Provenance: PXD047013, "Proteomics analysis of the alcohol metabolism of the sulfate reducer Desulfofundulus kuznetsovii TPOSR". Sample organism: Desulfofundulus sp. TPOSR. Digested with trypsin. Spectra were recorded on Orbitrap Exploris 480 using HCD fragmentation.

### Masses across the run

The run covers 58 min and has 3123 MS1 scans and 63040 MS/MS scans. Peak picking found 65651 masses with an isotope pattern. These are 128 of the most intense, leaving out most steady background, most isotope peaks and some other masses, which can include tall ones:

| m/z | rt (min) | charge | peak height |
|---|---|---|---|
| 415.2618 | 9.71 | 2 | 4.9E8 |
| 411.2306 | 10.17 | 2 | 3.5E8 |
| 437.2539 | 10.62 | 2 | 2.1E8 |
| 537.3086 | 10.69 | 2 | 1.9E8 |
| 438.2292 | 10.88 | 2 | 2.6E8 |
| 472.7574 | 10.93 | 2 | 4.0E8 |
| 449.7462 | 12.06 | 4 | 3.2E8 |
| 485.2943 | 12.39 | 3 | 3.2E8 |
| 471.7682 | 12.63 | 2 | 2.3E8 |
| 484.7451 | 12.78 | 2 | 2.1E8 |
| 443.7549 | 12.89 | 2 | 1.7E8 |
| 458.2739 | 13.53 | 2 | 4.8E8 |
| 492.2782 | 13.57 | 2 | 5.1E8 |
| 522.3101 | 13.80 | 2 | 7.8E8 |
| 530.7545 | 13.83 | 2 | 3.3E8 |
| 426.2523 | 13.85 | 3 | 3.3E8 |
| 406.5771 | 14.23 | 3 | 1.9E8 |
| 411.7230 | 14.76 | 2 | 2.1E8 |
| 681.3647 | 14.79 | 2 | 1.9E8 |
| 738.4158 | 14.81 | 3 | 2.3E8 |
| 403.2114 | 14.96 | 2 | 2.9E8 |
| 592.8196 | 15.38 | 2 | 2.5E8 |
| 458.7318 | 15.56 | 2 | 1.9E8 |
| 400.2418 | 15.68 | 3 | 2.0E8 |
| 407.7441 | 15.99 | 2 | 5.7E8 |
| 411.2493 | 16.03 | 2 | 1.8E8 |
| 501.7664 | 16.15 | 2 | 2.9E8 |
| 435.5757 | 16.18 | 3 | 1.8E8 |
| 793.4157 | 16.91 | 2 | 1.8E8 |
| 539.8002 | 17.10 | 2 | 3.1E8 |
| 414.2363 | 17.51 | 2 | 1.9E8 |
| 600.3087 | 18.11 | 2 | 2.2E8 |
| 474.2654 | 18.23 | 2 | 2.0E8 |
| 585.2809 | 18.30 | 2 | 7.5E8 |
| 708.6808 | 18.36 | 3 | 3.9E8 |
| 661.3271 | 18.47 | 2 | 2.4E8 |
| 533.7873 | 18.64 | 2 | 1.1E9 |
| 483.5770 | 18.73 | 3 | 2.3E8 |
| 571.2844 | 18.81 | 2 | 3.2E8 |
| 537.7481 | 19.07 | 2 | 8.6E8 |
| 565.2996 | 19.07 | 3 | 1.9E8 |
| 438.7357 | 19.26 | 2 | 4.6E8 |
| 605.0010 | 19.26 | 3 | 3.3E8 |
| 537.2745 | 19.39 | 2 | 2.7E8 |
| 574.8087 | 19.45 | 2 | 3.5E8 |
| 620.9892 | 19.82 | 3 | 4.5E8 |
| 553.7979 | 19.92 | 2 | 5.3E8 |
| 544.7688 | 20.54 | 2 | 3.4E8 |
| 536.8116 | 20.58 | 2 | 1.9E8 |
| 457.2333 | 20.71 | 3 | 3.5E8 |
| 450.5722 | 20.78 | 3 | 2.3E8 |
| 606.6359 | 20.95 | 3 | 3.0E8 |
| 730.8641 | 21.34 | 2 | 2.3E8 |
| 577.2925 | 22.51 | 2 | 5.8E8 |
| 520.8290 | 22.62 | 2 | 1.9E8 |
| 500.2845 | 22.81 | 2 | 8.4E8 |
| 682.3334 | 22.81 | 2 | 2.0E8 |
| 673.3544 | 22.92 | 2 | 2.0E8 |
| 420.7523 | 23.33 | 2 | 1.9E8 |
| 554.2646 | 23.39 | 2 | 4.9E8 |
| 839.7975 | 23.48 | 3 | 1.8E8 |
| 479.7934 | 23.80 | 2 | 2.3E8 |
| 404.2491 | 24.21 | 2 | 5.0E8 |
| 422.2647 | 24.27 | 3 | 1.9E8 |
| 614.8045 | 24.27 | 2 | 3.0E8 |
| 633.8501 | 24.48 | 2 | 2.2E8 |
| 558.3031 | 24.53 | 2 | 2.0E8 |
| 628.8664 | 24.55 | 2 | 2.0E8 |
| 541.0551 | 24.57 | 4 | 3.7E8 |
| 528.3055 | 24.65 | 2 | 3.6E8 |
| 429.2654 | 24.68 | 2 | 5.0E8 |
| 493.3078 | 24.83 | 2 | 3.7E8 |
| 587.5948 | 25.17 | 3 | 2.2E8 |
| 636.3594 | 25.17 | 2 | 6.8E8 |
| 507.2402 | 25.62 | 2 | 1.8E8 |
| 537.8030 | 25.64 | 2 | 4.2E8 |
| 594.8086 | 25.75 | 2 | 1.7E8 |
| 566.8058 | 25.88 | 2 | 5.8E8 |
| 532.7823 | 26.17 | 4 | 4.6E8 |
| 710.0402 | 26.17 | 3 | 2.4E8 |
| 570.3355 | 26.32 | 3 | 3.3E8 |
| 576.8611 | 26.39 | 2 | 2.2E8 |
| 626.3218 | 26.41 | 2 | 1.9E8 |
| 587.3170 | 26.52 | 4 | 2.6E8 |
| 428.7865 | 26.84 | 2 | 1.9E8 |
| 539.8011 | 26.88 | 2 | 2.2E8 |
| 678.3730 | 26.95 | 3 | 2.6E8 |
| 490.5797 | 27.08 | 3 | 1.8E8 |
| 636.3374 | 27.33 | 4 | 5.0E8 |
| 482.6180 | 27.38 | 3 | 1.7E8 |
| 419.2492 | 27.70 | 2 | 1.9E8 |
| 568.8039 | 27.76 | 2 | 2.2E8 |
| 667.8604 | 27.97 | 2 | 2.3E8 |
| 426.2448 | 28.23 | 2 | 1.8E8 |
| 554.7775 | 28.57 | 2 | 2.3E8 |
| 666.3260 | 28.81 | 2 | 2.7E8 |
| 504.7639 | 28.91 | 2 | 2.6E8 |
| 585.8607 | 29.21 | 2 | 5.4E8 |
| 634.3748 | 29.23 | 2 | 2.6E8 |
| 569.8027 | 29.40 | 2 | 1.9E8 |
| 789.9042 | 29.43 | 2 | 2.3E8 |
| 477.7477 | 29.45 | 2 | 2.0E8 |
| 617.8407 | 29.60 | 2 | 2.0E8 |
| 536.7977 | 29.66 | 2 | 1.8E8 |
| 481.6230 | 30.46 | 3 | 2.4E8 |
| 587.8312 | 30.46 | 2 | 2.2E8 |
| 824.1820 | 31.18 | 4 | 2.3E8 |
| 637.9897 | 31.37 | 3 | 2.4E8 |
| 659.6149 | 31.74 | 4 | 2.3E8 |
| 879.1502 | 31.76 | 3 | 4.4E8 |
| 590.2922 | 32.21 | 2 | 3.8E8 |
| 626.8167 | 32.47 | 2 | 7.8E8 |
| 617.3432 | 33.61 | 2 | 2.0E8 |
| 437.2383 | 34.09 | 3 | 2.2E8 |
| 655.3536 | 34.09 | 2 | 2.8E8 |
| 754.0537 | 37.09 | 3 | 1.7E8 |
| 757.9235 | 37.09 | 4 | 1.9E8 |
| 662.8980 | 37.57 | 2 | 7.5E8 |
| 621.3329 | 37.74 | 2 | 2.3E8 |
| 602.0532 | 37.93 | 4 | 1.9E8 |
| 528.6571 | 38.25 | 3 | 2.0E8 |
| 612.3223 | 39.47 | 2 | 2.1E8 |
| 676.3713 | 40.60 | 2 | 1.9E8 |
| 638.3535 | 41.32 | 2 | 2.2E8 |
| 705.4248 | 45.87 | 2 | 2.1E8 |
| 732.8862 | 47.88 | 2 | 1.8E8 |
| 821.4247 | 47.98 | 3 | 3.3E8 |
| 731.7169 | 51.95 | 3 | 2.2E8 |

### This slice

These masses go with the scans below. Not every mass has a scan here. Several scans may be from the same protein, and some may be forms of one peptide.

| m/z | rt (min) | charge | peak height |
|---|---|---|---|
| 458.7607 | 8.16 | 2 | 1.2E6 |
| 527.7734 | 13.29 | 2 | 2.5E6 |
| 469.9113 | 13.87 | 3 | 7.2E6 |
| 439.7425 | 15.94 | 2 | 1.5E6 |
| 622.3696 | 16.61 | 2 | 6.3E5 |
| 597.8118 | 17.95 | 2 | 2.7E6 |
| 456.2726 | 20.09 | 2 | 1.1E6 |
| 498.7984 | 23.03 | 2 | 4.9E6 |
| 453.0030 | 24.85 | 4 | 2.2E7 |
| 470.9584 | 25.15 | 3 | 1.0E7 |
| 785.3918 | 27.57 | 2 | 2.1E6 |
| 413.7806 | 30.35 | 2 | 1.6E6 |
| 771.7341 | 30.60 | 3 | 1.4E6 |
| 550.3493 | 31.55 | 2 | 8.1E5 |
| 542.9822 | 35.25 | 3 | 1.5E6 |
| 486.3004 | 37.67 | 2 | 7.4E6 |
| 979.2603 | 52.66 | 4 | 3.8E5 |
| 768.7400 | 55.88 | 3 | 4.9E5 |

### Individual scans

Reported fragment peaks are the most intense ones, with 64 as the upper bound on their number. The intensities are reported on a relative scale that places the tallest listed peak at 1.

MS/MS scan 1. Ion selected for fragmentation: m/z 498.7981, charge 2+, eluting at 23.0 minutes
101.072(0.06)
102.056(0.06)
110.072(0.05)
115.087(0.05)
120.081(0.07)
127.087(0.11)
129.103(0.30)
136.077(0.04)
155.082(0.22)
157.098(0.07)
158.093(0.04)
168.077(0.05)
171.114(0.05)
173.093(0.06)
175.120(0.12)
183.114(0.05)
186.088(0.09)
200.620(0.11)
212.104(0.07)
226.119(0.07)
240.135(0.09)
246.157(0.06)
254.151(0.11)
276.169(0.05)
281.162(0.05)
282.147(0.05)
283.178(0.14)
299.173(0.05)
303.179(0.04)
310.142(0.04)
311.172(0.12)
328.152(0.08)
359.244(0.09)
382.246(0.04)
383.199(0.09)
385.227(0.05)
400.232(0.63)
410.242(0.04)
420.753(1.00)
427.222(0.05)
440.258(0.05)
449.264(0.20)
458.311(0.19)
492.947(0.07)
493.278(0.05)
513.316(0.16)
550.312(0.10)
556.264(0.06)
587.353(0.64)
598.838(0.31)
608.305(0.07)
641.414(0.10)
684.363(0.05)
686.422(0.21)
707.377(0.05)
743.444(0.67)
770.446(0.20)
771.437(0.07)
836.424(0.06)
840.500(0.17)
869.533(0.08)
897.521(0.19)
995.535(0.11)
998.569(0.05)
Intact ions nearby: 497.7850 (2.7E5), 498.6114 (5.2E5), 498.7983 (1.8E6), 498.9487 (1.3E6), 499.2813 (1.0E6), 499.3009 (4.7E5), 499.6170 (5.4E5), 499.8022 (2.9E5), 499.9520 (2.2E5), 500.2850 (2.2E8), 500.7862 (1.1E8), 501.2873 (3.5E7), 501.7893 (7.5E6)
What it could be:
1. VGPGVEVLAR [0.99]
Source protein: Pyridoxal 5'-phosphate synthase subunit PdxT (pdxT, A0A1M6LFU8, Desulfofundulus thermosubterraneus)
Interpreted peaks:
y1 +R	175.120
y2 +A	246.157
y3 +L	359.244
y4 +V	458.311
y5 +E	587.353
y6 +V	686.422
y7 +G	743.444
y8 +P	840.500
y8++	420.753
y9 +G	897.521
y9++	449.264
b2 +VG	157.098
b3 +P	254.151
b4 +G	311.172
b5 +V	410.242
y1-NH3	158.093
y9-H2O++	440.258
a2	129.103
a4	283.178
a5	382.246
int(GP-CO)	127.087
int(GP)	155.082
int(GPG)	212.104
imm(E)	102.056

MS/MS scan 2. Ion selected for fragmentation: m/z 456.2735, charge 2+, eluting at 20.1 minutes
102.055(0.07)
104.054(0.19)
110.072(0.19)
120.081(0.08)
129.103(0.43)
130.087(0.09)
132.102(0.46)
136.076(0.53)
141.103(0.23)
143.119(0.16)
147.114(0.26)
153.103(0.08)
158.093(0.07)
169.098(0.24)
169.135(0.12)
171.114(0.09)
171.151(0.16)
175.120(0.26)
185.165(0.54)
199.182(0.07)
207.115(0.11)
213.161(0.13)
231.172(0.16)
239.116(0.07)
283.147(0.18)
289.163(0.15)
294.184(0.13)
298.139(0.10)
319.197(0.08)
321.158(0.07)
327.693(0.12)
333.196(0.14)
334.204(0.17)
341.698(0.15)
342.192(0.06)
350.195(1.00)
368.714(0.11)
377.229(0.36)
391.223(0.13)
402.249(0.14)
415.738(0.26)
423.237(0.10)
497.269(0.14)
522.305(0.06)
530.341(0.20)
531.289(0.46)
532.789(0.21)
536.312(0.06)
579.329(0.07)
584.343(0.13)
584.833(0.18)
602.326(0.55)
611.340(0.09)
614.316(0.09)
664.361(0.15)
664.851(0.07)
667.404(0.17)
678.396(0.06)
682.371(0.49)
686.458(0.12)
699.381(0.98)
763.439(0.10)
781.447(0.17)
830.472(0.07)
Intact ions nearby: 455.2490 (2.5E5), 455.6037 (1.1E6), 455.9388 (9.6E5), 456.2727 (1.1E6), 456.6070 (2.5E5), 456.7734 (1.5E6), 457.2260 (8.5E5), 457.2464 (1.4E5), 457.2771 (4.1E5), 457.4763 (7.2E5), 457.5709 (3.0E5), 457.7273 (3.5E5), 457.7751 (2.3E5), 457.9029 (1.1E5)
What it could be:
1. LVPAELGGR [0.99]
Source protein: Glucokinase (SAMN02745219_00582, A0A1M6C3P7, Desulfofundulus thermosubterraneus)
Interpreted peaks:
y1 +R	175.120
y3 +GG	289.163
y4 +L	402.249
y5 +E	531.289
y6 +A	602.326
y7 +P	699.381
y7++	350.195
b2 +LV	213.161
y1-NH3	158.093
a2	185.165
int(PAE)	298.139
imm(E)	102.055

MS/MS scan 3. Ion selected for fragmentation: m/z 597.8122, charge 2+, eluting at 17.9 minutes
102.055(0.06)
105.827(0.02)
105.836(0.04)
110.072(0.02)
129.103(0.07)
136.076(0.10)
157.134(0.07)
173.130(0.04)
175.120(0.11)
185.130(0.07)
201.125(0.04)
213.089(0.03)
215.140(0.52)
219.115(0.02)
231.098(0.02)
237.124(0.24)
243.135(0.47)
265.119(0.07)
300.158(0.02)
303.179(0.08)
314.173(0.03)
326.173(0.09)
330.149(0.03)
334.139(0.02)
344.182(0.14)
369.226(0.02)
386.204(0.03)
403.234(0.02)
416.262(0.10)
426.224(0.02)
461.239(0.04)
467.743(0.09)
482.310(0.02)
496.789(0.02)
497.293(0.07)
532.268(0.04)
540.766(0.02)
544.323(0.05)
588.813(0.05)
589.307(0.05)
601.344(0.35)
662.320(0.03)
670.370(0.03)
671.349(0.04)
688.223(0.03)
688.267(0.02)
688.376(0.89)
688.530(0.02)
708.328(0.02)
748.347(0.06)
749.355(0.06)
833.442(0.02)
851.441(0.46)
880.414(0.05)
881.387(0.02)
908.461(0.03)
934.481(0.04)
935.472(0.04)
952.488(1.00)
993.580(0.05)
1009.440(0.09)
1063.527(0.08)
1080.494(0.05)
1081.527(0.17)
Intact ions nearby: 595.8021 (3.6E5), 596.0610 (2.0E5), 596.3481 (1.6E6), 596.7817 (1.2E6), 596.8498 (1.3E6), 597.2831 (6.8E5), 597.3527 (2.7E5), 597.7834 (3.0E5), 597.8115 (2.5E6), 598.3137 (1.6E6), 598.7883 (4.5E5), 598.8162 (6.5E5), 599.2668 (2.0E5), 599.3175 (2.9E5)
What it could be:
1. LETYSGQLQR [0.99]
Source protein: ATP-dependent protease subunit HslV (hslV, A0A1M6EY26, Desulfofundulus thermosubterraneus)
Interpreted peaks:
y1 +R	175.120
y2 +Q	303.179
y3 +L	416.262
y4 +Q	544.323
y5 +G	601.344
y6 +S	688.376
y7 +Y	851.441
y7++	426.224
y8 +T	952.488
y9 +E	1081.527
b2 +LE	243.135
b3 +T	344.182
y6-H2O	670.370
y6-NH3	671.349
y8-H2O	934.481
y8-H2O++	467.743
y9-H2O	1063.527
y9-H2O++	532.268
b3-H2O	326.173
a2	215.140
int(ET-H2O)	213.089
int(ET)	231.098
int(TY-CO)	237.124
int(TY)	265.119
int(SGQL)	386.204
imm(E)	102.055
imm(Y)	136.076

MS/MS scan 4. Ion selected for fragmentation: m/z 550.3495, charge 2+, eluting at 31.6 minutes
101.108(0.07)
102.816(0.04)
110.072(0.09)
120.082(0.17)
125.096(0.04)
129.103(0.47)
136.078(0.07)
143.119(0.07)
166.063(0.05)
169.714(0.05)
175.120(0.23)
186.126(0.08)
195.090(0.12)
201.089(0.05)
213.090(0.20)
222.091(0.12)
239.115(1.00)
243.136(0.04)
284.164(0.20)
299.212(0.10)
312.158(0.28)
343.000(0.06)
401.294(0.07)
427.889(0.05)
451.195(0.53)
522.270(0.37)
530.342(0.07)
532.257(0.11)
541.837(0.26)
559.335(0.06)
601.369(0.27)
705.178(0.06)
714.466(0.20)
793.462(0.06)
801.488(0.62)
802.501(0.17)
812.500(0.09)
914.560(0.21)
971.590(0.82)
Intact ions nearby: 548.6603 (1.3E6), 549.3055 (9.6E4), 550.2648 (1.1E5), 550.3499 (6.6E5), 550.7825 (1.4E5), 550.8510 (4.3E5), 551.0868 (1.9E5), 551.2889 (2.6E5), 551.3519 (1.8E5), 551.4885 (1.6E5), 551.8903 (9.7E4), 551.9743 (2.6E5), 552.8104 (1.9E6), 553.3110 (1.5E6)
What it could be:
1. KGISLAELIR [0.99]
Source protein: Ribbon-helix-helix protein, copG family (SAMN02745219_02162, A0A1M6I021, Desulfofundulus thermosubterraneus)
Interpreted peaks:
y1 +R	175.120
y3 +LI	401.294
y4 +E	530.342
y5 +A	601.369
y6 +L	714.466
y7 +S	801.488
y8 +I	914.560
y9 +G	971.590
b2 +KG	186.126
b3 +I	299.212
b8	812.500
a1	101.108
p-NH3++	541.837

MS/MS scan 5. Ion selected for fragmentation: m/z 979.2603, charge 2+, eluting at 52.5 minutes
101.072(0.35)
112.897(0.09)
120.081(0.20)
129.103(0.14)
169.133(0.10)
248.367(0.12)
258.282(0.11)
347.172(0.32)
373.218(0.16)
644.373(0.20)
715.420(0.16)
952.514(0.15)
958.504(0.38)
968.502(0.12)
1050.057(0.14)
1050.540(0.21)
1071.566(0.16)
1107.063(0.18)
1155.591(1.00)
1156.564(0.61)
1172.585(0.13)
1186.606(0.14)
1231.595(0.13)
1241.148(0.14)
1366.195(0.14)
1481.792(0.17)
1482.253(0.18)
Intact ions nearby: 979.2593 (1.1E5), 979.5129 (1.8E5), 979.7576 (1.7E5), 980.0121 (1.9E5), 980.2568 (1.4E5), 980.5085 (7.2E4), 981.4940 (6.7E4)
What it could be: none found

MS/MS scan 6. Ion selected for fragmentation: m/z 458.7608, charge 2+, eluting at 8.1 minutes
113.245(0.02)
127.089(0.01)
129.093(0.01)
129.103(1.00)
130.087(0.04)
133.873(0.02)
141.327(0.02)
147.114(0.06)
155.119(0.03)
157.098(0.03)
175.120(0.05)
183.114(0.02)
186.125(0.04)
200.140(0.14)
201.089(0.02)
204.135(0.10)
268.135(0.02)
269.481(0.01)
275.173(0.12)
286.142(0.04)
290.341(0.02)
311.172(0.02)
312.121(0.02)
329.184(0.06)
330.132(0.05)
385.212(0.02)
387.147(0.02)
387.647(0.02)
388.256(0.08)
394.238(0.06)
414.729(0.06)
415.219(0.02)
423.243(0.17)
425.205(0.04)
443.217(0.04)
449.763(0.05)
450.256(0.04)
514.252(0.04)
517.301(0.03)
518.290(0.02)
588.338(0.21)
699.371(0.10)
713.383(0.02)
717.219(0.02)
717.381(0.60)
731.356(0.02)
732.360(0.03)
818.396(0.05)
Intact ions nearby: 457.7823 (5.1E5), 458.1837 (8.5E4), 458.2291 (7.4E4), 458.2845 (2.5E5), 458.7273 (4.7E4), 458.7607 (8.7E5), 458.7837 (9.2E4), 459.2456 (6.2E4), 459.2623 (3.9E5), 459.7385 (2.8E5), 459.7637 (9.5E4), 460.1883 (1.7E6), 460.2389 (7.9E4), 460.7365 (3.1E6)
What it could be:
1. KAEAELQK [0.65]
2. AKEAELQK [0.30]
The order of two neighbouring residues is in doubt.
Source protein: PAS domain S-box-containing protein/diguanylate cyclase (GGDEF) domain-containing protein (SAMN02745219_03126, A0A1M6LEX5, Desulfofundulus thermosubterraneus), if the peptide is right
Interpreted peaks under the best match:
y1 +K	147.114
y2 +Q	275.173
y3 +L	388.256
y4 +E	517.301
y5 +A	588.338
y6 +E	717.381
b2 +KA	200.140
b3 +E	329.184
y1-H2O	129.103
y1-NH3	130.087
y6-H2O	699.371
b2-NH3	183.114
b3-H2O	311.172
int(AE)	201.089
int(EAE-H2O)	312.121
int(EAE)	330.132
int(EAEL)	443.217

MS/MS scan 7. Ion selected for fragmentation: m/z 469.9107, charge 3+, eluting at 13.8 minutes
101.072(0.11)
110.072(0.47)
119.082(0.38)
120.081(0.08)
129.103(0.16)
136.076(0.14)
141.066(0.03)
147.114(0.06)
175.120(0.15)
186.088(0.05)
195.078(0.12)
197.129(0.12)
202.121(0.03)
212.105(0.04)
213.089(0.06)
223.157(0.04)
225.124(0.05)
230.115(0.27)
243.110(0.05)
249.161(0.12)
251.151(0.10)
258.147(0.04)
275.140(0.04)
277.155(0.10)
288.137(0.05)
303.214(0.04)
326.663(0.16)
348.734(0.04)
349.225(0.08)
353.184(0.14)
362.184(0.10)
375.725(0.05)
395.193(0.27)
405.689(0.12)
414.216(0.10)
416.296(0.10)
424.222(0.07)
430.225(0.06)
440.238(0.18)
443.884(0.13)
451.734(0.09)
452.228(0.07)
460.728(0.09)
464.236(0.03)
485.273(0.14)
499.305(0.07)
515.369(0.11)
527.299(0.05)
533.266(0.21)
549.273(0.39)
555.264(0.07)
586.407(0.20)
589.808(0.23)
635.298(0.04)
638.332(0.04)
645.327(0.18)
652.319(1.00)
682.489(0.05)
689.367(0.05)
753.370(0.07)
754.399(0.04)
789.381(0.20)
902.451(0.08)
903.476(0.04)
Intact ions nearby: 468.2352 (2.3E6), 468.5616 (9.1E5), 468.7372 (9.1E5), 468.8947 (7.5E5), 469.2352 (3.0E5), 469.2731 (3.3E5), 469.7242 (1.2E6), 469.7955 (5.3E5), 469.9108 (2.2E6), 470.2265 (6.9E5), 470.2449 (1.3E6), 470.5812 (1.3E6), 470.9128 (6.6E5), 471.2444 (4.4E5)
What it could be:
1. TQIYLHPDQHR [0.99]
Source protein: Ribbon-helix-helix protein, copG family (SAMN02745219_02162, A0A1M6I021, Desulfofundulus thermosubterraneus)
Interpreted peaks:
y1 +R	175.120
y3 +QH	440.238
y4 +D	555.264
y5 +P	652.319
y5++	326.663
y6 +H	789.381
y6++	395.193
y7++ +L	451.734
y8++ +Y	533.266
y9++ +I	589.808
b2 +TQ	230.115
y5-NH3	635.298
y10-NH3++	645.327
b2-H2O	212.105
b2-NH3	213.089
a2	202.121
p-NH3+++	464.236
int(LH-CO)	223.157
int(IY-CO)	249.161
int(LH)	251.151
int(IY)	277.155
int(YLH)	414.216
int(IYLH)	527.299
imm(Q)	101.072
imm(H)	110.072
imm(Y)	136.076

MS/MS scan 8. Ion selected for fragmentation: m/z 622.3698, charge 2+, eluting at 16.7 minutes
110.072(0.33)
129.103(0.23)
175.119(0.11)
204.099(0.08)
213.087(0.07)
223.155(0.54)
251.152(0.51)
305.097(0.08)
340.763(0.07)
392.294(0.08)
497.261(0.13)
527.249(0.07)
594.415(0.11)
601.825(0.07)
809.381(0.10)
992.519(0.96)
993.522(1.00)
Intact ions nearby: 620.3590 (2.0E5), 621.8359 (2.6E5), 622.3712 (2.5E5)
What it could be: no peptide assigned

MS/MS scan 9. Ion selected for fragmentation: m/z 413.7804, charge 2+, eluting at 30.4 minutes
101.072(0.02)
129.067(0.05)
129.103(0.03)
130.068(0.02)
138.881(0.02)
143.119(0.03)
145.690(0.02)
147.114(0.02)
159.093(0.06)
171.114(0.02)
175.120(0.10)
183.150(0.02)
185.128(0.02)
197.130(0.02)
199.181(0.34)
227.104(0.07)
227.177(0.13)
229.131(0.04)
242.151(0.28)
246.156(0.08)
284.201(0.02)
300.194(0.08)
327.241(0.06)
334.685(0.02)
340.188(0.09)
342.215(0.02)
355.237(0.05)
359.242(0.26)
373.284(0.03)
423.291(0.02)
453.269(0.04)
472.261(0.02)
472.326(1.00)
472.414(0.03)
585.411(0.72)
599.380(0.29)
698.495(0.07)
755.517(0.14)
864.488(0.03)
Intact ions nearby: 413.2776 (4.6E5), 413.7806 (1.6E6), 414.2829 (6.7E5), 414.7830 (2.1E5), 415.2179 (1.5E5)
What it could be:
1. AGLILLAR [0.99]
Source protein: Pyridoxal 5'-phosphate synthase subunit PdxT (pdxT, A0A1M6LFU8, Desulfofundulus thermosubterraneus)
Interpreted peaks:
y1 +R	175.120
y2 +A	246.156
y3 +L	359.242
y4 +L	472.326
y5 +I	585.411
y6 +L	698.495
y7 +G	755.517
b2 +AG	129.067
b3 +L	242.151
b4 +I	355.237
y2-NH3	229.131
y3-NH3	342.215
a2	101.072
a4	327.241
int(GL-CO)	143.119
int(GL)	171.114
int(LA)	185.128
int(LI-CO)	199.181
int(LI)	227.177
int(GLI)	284.201

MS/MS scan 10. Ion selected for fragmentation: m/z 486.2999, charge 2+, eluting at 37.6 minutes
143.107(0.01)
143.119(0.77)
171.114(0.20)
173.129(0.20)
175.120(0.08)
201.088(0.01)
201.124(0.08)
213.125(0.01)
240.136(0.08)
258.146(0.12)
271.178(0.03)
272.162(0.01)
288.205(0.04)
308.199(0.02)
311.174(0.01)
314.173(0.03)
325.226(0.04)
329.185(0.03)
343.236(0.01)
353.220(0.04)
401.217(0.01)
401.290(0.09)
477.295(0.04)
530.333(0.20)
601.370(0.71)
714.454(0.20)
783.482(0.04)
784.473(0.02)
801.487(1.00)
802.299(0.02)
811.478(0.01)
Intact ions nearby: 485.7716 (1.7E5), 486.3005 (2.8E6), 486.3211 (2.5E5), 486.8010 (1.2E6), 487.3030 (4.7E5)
Relative to scan 4, the neutral mass is about 128.10 Da lighter. The peaks in common include that scan's y1, y3, y4, y5, y6 and y7. Shifted by that mass: that scan's b3 to 171.114 (b2 here).
What it could be:
1. GISLAELIR [0.99]
Source protein: Ribbon-helix-helix protein, copG family (SAMN02745219_02162, A0A1M6I021, Desulfofundulus thermosubterraneus)
Interpreted peaks:
y1 +R	175.120
y2 +I	288.205
y3 +L	401.290
y4 +E	530.333
y5 +A	601.370
y6 +L	714.454
y7 +S	801.487
b2 +GI	171.114
b3 +S	258.146
y2-NH3	271.178
y7-H2O	783.482
b3-H2O	240.136
b4-H2O	353.220
a2	143.119
p-H2O++	477.295
int(IS-CO)	173.129
int(AE)	201.088
int(IS)	201.124
int(SLA)	272.162
int(LAE)	314.173

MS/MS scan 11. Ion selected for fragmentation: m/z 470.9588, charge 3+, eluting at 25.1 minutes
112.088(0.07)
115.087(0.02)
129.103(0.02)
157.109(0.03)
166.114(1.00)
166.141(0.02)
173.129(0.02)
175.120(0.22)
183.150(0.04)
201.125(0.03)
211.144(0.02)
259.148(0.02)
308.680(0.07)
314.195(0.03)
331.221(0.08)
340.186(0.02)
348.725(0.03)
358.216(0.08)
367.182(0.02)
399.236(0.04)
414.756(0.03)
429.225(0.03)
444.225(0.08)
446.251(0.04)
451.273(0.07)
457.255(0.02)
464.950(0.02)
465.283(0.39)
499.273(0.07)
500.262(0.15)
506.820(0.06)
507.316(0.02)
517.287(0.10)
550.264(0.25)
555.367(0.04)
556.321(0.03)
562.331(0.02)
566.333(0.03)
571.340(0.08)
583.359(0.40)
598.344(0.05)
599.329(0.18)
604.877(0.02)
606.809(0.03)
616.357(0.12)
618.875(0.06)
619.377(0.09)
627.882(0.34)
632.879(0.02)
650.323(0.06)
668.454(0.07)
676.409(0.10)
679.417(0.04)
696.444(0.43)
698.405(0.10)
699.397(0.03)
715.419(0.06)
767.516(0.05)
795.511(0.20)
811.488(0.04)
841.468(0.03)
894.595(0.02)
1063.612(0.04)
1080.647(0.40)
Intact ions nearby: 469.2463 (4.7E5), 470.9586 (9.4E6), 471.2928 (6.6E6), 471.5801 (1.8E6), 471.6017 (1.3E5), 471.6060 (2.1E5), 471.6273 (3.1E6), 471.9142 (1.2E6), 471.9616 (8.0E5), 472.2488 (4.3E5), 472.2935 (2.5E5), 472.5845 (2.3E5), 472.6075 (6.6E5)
What it could be:
1. RLEALLVVADRR [0.99]
Source protein: ATP-dependent protease subunit HslV (hslV, A0A1M6EY26, Desulfofundulus thermosubterraneus)
Interpreted peaks:
y1 +R	175.120
y2 +R	331.221
y2++	166.114
y3 +D	446.251
y4 +A	517.287
y4++	259.148
y5 +V	616.357
y5++	308.680
y6 +V	715.419
y6++	358.216
y7++ +L	414.756
y9++ +AL	506.820
y10++ +E	571.340
y11++ +L	627.882
b3 +RLE	399.236
b5 +AL	583.359
b6 +L	696.444
b6++	348.725
b7 +V	795.511
b10 +VAD	1080.647
b11++ +R	618.875
y1-H2O	157.109
y2-NH3	314.195
y3-NH3	429.225
y4-H2O	499.273
y4-NH3	500.262
y5-H2O	598.344
y5-NH3	599.329
y6-NH3	698.405
y7-NH3	811.488
y10-H2O++	562.331
y11-NH3++	619.377
b5-NH3	566.333
b6-NH3	679.417
b10-NH3	1063.612
a5	555.367
a7	767.516
p-H2O+++	464.950
p-NH3+++	465.283
imm(R-NH3)	112.088

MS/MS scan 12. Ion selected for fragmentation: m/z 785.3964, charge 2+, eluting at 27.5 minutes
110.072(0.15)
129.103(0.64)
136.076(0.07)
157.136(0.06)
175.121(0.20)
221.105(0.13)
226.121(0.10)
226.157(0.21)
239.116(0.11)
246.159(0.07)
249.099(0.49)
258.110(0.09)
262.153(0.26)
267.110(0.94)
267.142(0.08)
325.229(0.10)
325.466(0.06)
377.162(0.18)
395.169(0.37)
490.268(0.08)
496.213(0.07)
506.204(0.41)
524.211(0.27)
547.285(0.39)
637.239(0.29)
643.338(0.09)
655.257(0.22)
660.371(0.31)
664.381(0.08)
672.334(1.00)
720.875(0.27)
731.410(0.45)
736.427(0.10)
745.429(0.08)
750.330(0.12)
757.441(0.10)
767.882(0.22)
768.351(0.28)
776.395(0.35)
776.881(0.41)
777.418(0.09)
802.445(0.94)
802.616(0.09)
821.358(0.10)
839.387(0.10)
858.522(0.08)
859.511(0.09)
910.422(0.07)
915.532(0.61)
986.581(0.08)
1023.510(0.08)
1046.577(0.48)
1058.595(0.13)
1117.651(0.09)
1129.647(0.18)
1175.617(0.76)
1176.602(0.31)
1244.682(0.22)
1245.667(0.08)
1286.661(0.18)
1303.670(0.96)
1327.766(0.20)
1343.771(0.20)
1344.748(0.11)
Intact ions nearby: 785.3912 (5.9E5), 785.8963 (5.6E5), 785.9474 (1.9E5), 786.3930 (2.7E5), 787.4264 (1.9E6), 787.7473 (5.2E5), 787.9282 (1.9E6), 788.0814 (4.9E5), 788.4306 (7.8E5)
What it could be:
1. EHQEMLAALGVESR [0.99]
Source protein: Pyridoxal 5'-phosphate synthase subunit PdxT (pdxT, A0A1M6LFU8, Desulfofundulus thermosubterraneus)
Interpreted peaks:
y1 +R	175.121
y2 +S	262.153
y4 +VE	490.268
y5 +G	547.285
y6 +L	660.371
y7 +A	731.410
y8 +A	802.445
y9 +L	915.532
y10 +M	1046.577
y11 +E	1175.617
y12 +Q	1303.670
y13++ +H	720.875
b2 +EH	267.110
b3 +Q	395.169
b4 +E	524.211
b5 +M	655.257
b6 +L	768.351
b7 +A	839.387
b8 +A	910.422
b9 +L	1023.510
y6-NH3	643.338
y12-NH3	1286.661
b2-H2O	249.099
b3-H2O	377.162
b4-H2O	506.204
b5-H2O	637.239
b6-H2O	750.330
b7-H2O	821.358
a2	239.116
p-H2O++	776.395
p-NH3++	776.881
int(QE)	258.110
imm(H)	110.072

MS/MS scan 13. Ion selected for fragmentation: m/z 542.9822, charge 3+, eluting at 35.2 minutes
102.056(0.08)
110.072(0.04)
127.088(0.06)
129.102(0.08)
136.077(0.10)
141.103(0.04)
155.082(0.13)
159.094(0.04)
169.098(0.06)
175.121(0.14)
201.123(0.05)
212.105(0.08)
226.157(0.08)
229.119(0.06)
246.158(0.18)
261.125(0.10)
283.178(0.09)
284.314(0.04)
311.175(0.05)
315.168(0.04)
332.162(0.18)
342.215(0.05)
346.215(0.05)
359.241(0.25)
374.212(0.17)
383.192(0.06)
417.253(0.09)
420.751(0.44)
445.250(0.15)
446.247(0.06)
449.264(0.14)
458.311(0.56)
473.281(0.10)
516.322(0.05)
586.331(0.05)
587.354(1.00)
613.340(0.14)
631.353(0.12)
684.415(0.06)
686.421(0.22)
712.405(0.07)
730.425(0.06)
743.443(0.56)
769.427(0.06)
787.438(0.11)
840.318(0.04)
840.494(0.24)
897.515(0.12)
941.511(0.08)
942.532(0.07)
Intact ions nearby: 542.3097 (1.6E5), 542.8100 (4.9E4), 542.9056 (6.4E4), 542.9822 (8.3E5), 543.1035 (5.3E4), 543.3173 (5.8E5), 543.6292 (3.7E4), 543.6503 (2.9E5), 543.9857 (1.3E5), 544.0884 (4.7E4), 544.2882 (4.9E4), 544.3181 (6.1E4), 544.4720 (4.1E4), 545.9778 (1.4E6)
Against scan 1, the neutral mass is about 630.34 Da heavier. Recurring here: scan 1's y4, y5, y6, y7, y8, y8++, y9 and y9++. Shifted by that mass: scan 1's b2 to 787.438 (b8 here), b4 to 941.511 (b10 here).
What it could be:
1. APYIVSVGPGVEVLAR [0.99]
Source protein: Pyridoxal 5'-phosphate synthase subunit PdxT (pdxT, A0A1M6LFU8, Desulfofundulus thermosubterraneus)
Interpreted peaks:
y1 +R	175.121
y2 +A	246.158
y3 +L	359.241
y4 +V	458.311
y5 +E	587.354
y6 +V	686.421
y7 +G	743.443
y8 +P	840.494
y8++	420.751
y9 +G	897.515
y9++	449.264
b2 +AP	169.098
b3 +Y	332.162
b4 +I	445.250
b6 +VS	631.353
b7 +V	730.425
b8 +G	787.438
b10 +PG	941.511
y3-NH3	342.215
b6-H2O	613.340
b7-H2O	712.405
b8-H2O	769.427
a2	141.103
a4	417.253
int(GP-CO)	127.088
int(GP)	155.082
int(VE-CO)	201.123
int(GPG)	212.105
int(VE)	229.119
int(PY)	261.125
int(VGPG)	311.175
int(PYI)	374.212
int(PGVE)	383.192
int(PYIV)	473.281
imm(E)	102.056
imm(Y)	136.077

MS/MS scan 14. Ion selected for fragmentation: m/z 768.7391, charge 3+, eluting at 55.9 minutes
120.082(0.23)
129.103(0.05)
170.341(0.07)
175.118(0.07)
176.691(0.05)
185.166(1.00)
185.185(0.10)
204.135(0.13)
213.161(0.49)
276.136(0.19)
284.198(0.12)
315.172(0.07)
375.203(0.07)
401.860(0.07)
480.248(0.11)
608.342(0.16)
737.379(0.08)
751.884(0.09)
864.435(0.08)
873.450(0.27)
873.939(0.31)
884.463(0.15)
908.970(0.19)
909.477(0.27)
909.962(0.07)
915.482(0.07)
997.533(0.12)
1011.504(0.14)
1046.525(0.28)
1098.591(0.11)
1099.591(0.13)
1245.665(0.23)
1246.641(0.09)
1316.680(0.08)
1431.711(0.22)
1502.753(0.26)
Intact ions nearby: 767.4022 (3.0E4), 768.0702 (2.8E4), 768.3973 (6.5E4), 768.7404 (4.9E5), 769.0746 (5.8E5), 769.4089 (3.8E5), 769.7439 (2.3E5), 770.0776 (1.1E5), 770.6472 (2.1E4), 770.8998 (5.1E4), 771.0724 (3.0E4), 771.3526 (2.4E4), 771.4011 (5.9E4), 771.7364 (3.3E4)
What it could be:
1. VIAGFAGSVADAFTLFEKFEGK [0.90]
2. VLAGFAGSVADAFTLFEKFEGK [0.05]
These differ only by I and L, which have the same mass.
Source protein: ATP-dependent protease subunit HslV (hslV, A0A1M6EY26, Desulfofundulus thermosubterraneus)
Interpreted peaks under the best match:
y2 +GK	204.135
y4 +FE	480.248
y5 +K	608.342
y6 +E	737.379
y7 +F	884.463
y8 +L	997.533
y9 +T	1098.591
y10 +F	1245.665
y11 +A	1316.680
y12 +D	1431.711
y13 +A	1502.753
y13++	751.884
y16++ +GSV	873.450
y17++ +A	908.970
y20++ +AGF	1046.525
b2 +VI	213.161
b3 +A	284.198
y1-H2O	129.103
y3-H2O	315.172
y16-H2O++	864.435
a2	185.166
int(AGF)	276.136
imm(F)	120.082
y17++ 13C	909.477
y9 13C	1099.591

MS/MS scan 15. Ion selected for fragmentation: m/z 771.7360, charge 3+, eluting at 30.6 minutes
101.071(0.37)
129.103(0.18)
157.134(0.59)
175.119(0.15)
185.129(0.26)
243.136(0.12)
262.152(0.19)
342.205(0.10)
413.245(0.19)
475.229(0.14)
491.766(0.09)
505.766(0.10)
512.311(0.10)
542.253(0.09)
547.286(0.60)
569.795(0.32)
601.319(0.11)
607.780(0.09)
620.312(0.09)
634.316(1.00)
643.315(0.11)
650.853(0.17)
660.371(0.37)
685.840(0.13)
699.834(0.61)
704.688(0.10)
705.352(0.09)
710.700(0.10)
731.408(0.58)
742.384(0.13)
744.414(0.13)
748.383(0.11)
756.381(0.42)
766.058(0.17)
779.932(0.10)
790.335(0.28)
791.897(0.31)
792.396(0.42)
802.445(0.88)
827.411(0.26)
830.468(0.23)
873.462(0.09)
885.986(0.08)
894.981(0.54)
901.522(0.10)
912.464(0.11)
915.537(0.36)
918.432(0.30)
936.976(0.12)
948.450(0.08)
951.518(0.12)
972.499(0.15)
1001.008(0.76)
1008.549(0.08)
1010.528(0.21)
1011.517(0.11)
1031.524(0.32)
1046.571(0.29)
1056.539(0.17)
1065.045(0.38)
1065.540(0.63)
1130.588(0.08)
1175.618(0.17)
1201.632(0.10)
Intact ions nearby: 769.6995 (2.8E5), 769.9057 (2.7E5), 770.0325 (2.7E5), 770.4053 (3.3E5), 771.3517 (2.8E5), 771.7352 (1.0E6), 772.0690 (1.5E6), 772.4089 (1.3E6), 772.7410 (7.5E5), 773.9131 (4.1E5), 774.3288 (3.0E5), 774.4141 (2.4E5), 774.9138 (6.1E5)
Compared with scan 12, the neutral mass is about 743.41 Da heavier. Recurring here: that scan's y2, y5, y6, y7, y8, y9, y10 and y11. Shifted by that mass: that scan's b2 to 1010.528 (b9 here).
What it could be:
1. ALQGAFREHQEMLAALGVESR [0.99]
Source protein: Pyridoxal 5'-phosphate synthase subunit PdxT (pdxT, A0A1M6LFU8, Desulfofundulus thermosubterraneus)
Interpreted peaks:
y1 +R	175.119
y2 +S	262.152
y5 +GVE	547.286
y6 +L	660.371
y7 +A	731.408
y8 +A	802.445
y9 +L	915.537
y10 +M	1046.571
y11 +E	1175.618
y16++	936.976
y17++ +A	972.499
y18++ +G	1001.008
y19++ +Q	1065.045
b2 +AL	185.129
b7	744.414
b8 +E	873.462
b9 +H	1010.528
b9++	505.766
b10++ +Q	569.795
b11++ +E	634.316
b12++ +M	699.834
b13++ +L	756.381
b14++ +A	791.897
b15++ +A	827.411
b17++ +LG	912.464
y19-NH3++	1056.539
a2	157.134
p-NH3+++	766.058
imm(Q)	101.071
b14++ 13C	792.396
y19++ 13C	1065.540

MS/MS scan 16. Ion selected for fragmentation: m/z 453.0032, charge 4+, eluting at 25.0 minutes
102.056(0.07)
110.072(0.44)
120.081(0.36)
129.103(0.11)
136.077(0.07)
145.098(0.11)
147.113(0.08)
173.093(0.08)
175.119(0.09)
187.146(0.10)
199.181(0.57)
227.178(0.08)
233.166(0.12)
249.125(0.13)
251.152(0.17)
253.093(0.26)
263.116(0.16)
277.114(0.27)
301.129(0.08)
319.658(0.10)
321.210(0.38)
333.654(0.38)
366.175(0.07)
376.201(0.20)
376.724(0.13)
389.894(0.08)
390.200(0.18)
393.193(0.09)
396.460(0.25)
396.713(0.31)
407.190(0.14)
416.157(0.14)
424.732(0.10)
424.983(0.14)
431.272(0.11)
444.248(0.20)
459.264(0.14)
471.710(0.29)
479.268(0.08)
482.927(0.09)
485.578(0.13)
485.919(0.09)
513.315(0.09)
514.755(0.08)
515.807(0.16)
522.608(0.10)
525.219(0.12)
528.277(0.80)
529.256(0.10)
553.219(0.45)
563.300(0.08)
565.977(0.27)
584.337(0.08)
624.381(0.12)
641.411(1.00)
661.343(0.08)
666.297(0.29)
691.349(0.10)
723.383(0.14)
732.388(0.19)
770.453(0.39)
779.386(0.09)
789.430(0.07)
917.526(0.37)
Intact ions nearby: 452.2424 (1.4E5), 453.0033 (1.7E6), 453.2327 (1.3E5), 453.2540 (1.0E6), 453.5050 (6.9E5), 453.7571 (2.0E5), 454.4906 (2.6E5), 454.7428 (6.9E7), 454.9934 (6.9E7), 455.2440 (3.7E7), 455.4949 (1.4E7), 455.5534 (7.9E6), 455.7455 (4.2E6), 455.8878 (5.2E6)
What it could be: no confident match

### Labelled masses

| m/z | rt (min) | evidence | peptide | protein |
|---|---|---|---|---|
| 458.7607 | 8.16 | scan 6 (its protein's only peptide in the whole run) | KAEAELQK (uncertain) | PAS domain S-box-containing protein/diguanylate cyclase (GGDEF) domain-containing protein (A0A1M6LEX5), if the peptide is right (rests on one peptide) |
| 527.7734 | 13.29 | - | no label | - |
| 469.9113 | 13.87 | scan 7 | TQIYLHPDQHR | Ribbon-helix-helix protein, copG family (A0A1M6I021) |
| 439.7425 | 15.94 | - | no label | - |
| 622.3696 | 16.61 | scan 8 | no label | - |
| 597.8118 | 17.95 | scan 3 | LETYSGQLQR | hslV |
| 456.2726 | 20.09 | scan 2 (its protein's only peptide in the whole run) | LVPAELGGR | Glucokinase (A0A1M6C3P7) (rests on one peptide) |
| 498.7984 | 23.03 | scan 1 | VGPGVEVLAR | pdxT |
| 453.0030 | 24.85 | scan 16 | no label | - |
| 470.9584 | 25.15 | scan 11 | RLEALLVVADRR | hslV |
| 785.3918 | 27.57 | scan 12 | EHQEMLAALGVESR | pdxT |
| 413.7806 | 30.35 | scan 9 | AGLILLAR | pdxT |
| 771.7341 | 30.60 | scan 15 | ALQGAFREHQEMLAALGVESR | pdxT |
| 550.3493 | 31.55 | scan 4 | KGISLAELIR | Ribbon-helix-helix protein, copG family (A0A1M6I021) |
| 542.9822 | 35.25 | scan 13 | APYIVSVGPGVEVLAR | pdxT |
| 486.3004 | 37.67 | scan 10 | GISLAELIR | Ribbon-helix-helix protein, copG family (A0A1M6I021) |
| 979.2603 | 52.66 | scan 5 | no label | - |
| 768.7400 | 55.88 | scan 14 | VIAGFAGSVADAFTLFEKFEGK | hslV |

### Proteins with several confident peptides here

- Scans 1, 9, 12, 13 and 15: 5 peptides of Pyridoxal 5'-phosphate synthase subunit PdxT (pdxT, A0A1M6LFU8, Desulfofundulus thermosubterraneus). These scans cover residues 7-27, 79-86 and 136-151 of its 187 residues.
- Scans 3, 11 and 14: 3 peptides of ATP-dependent protease subunit HslV (hslV, A0A1M6EY26, Desulfofundulus thermosubterraneus). These scans cover residues 47-78 and 95-106 of its 176 residues.
- Scans 4, 7 and 10: 3 peptides of Ribbon-helix-helix protein, copG family (SAMN02745219_02162, A0A1M6I021, Desulfofundulus thermosubterraneus). These scans cover residues 4-14 and 23-32 of its 84 residues.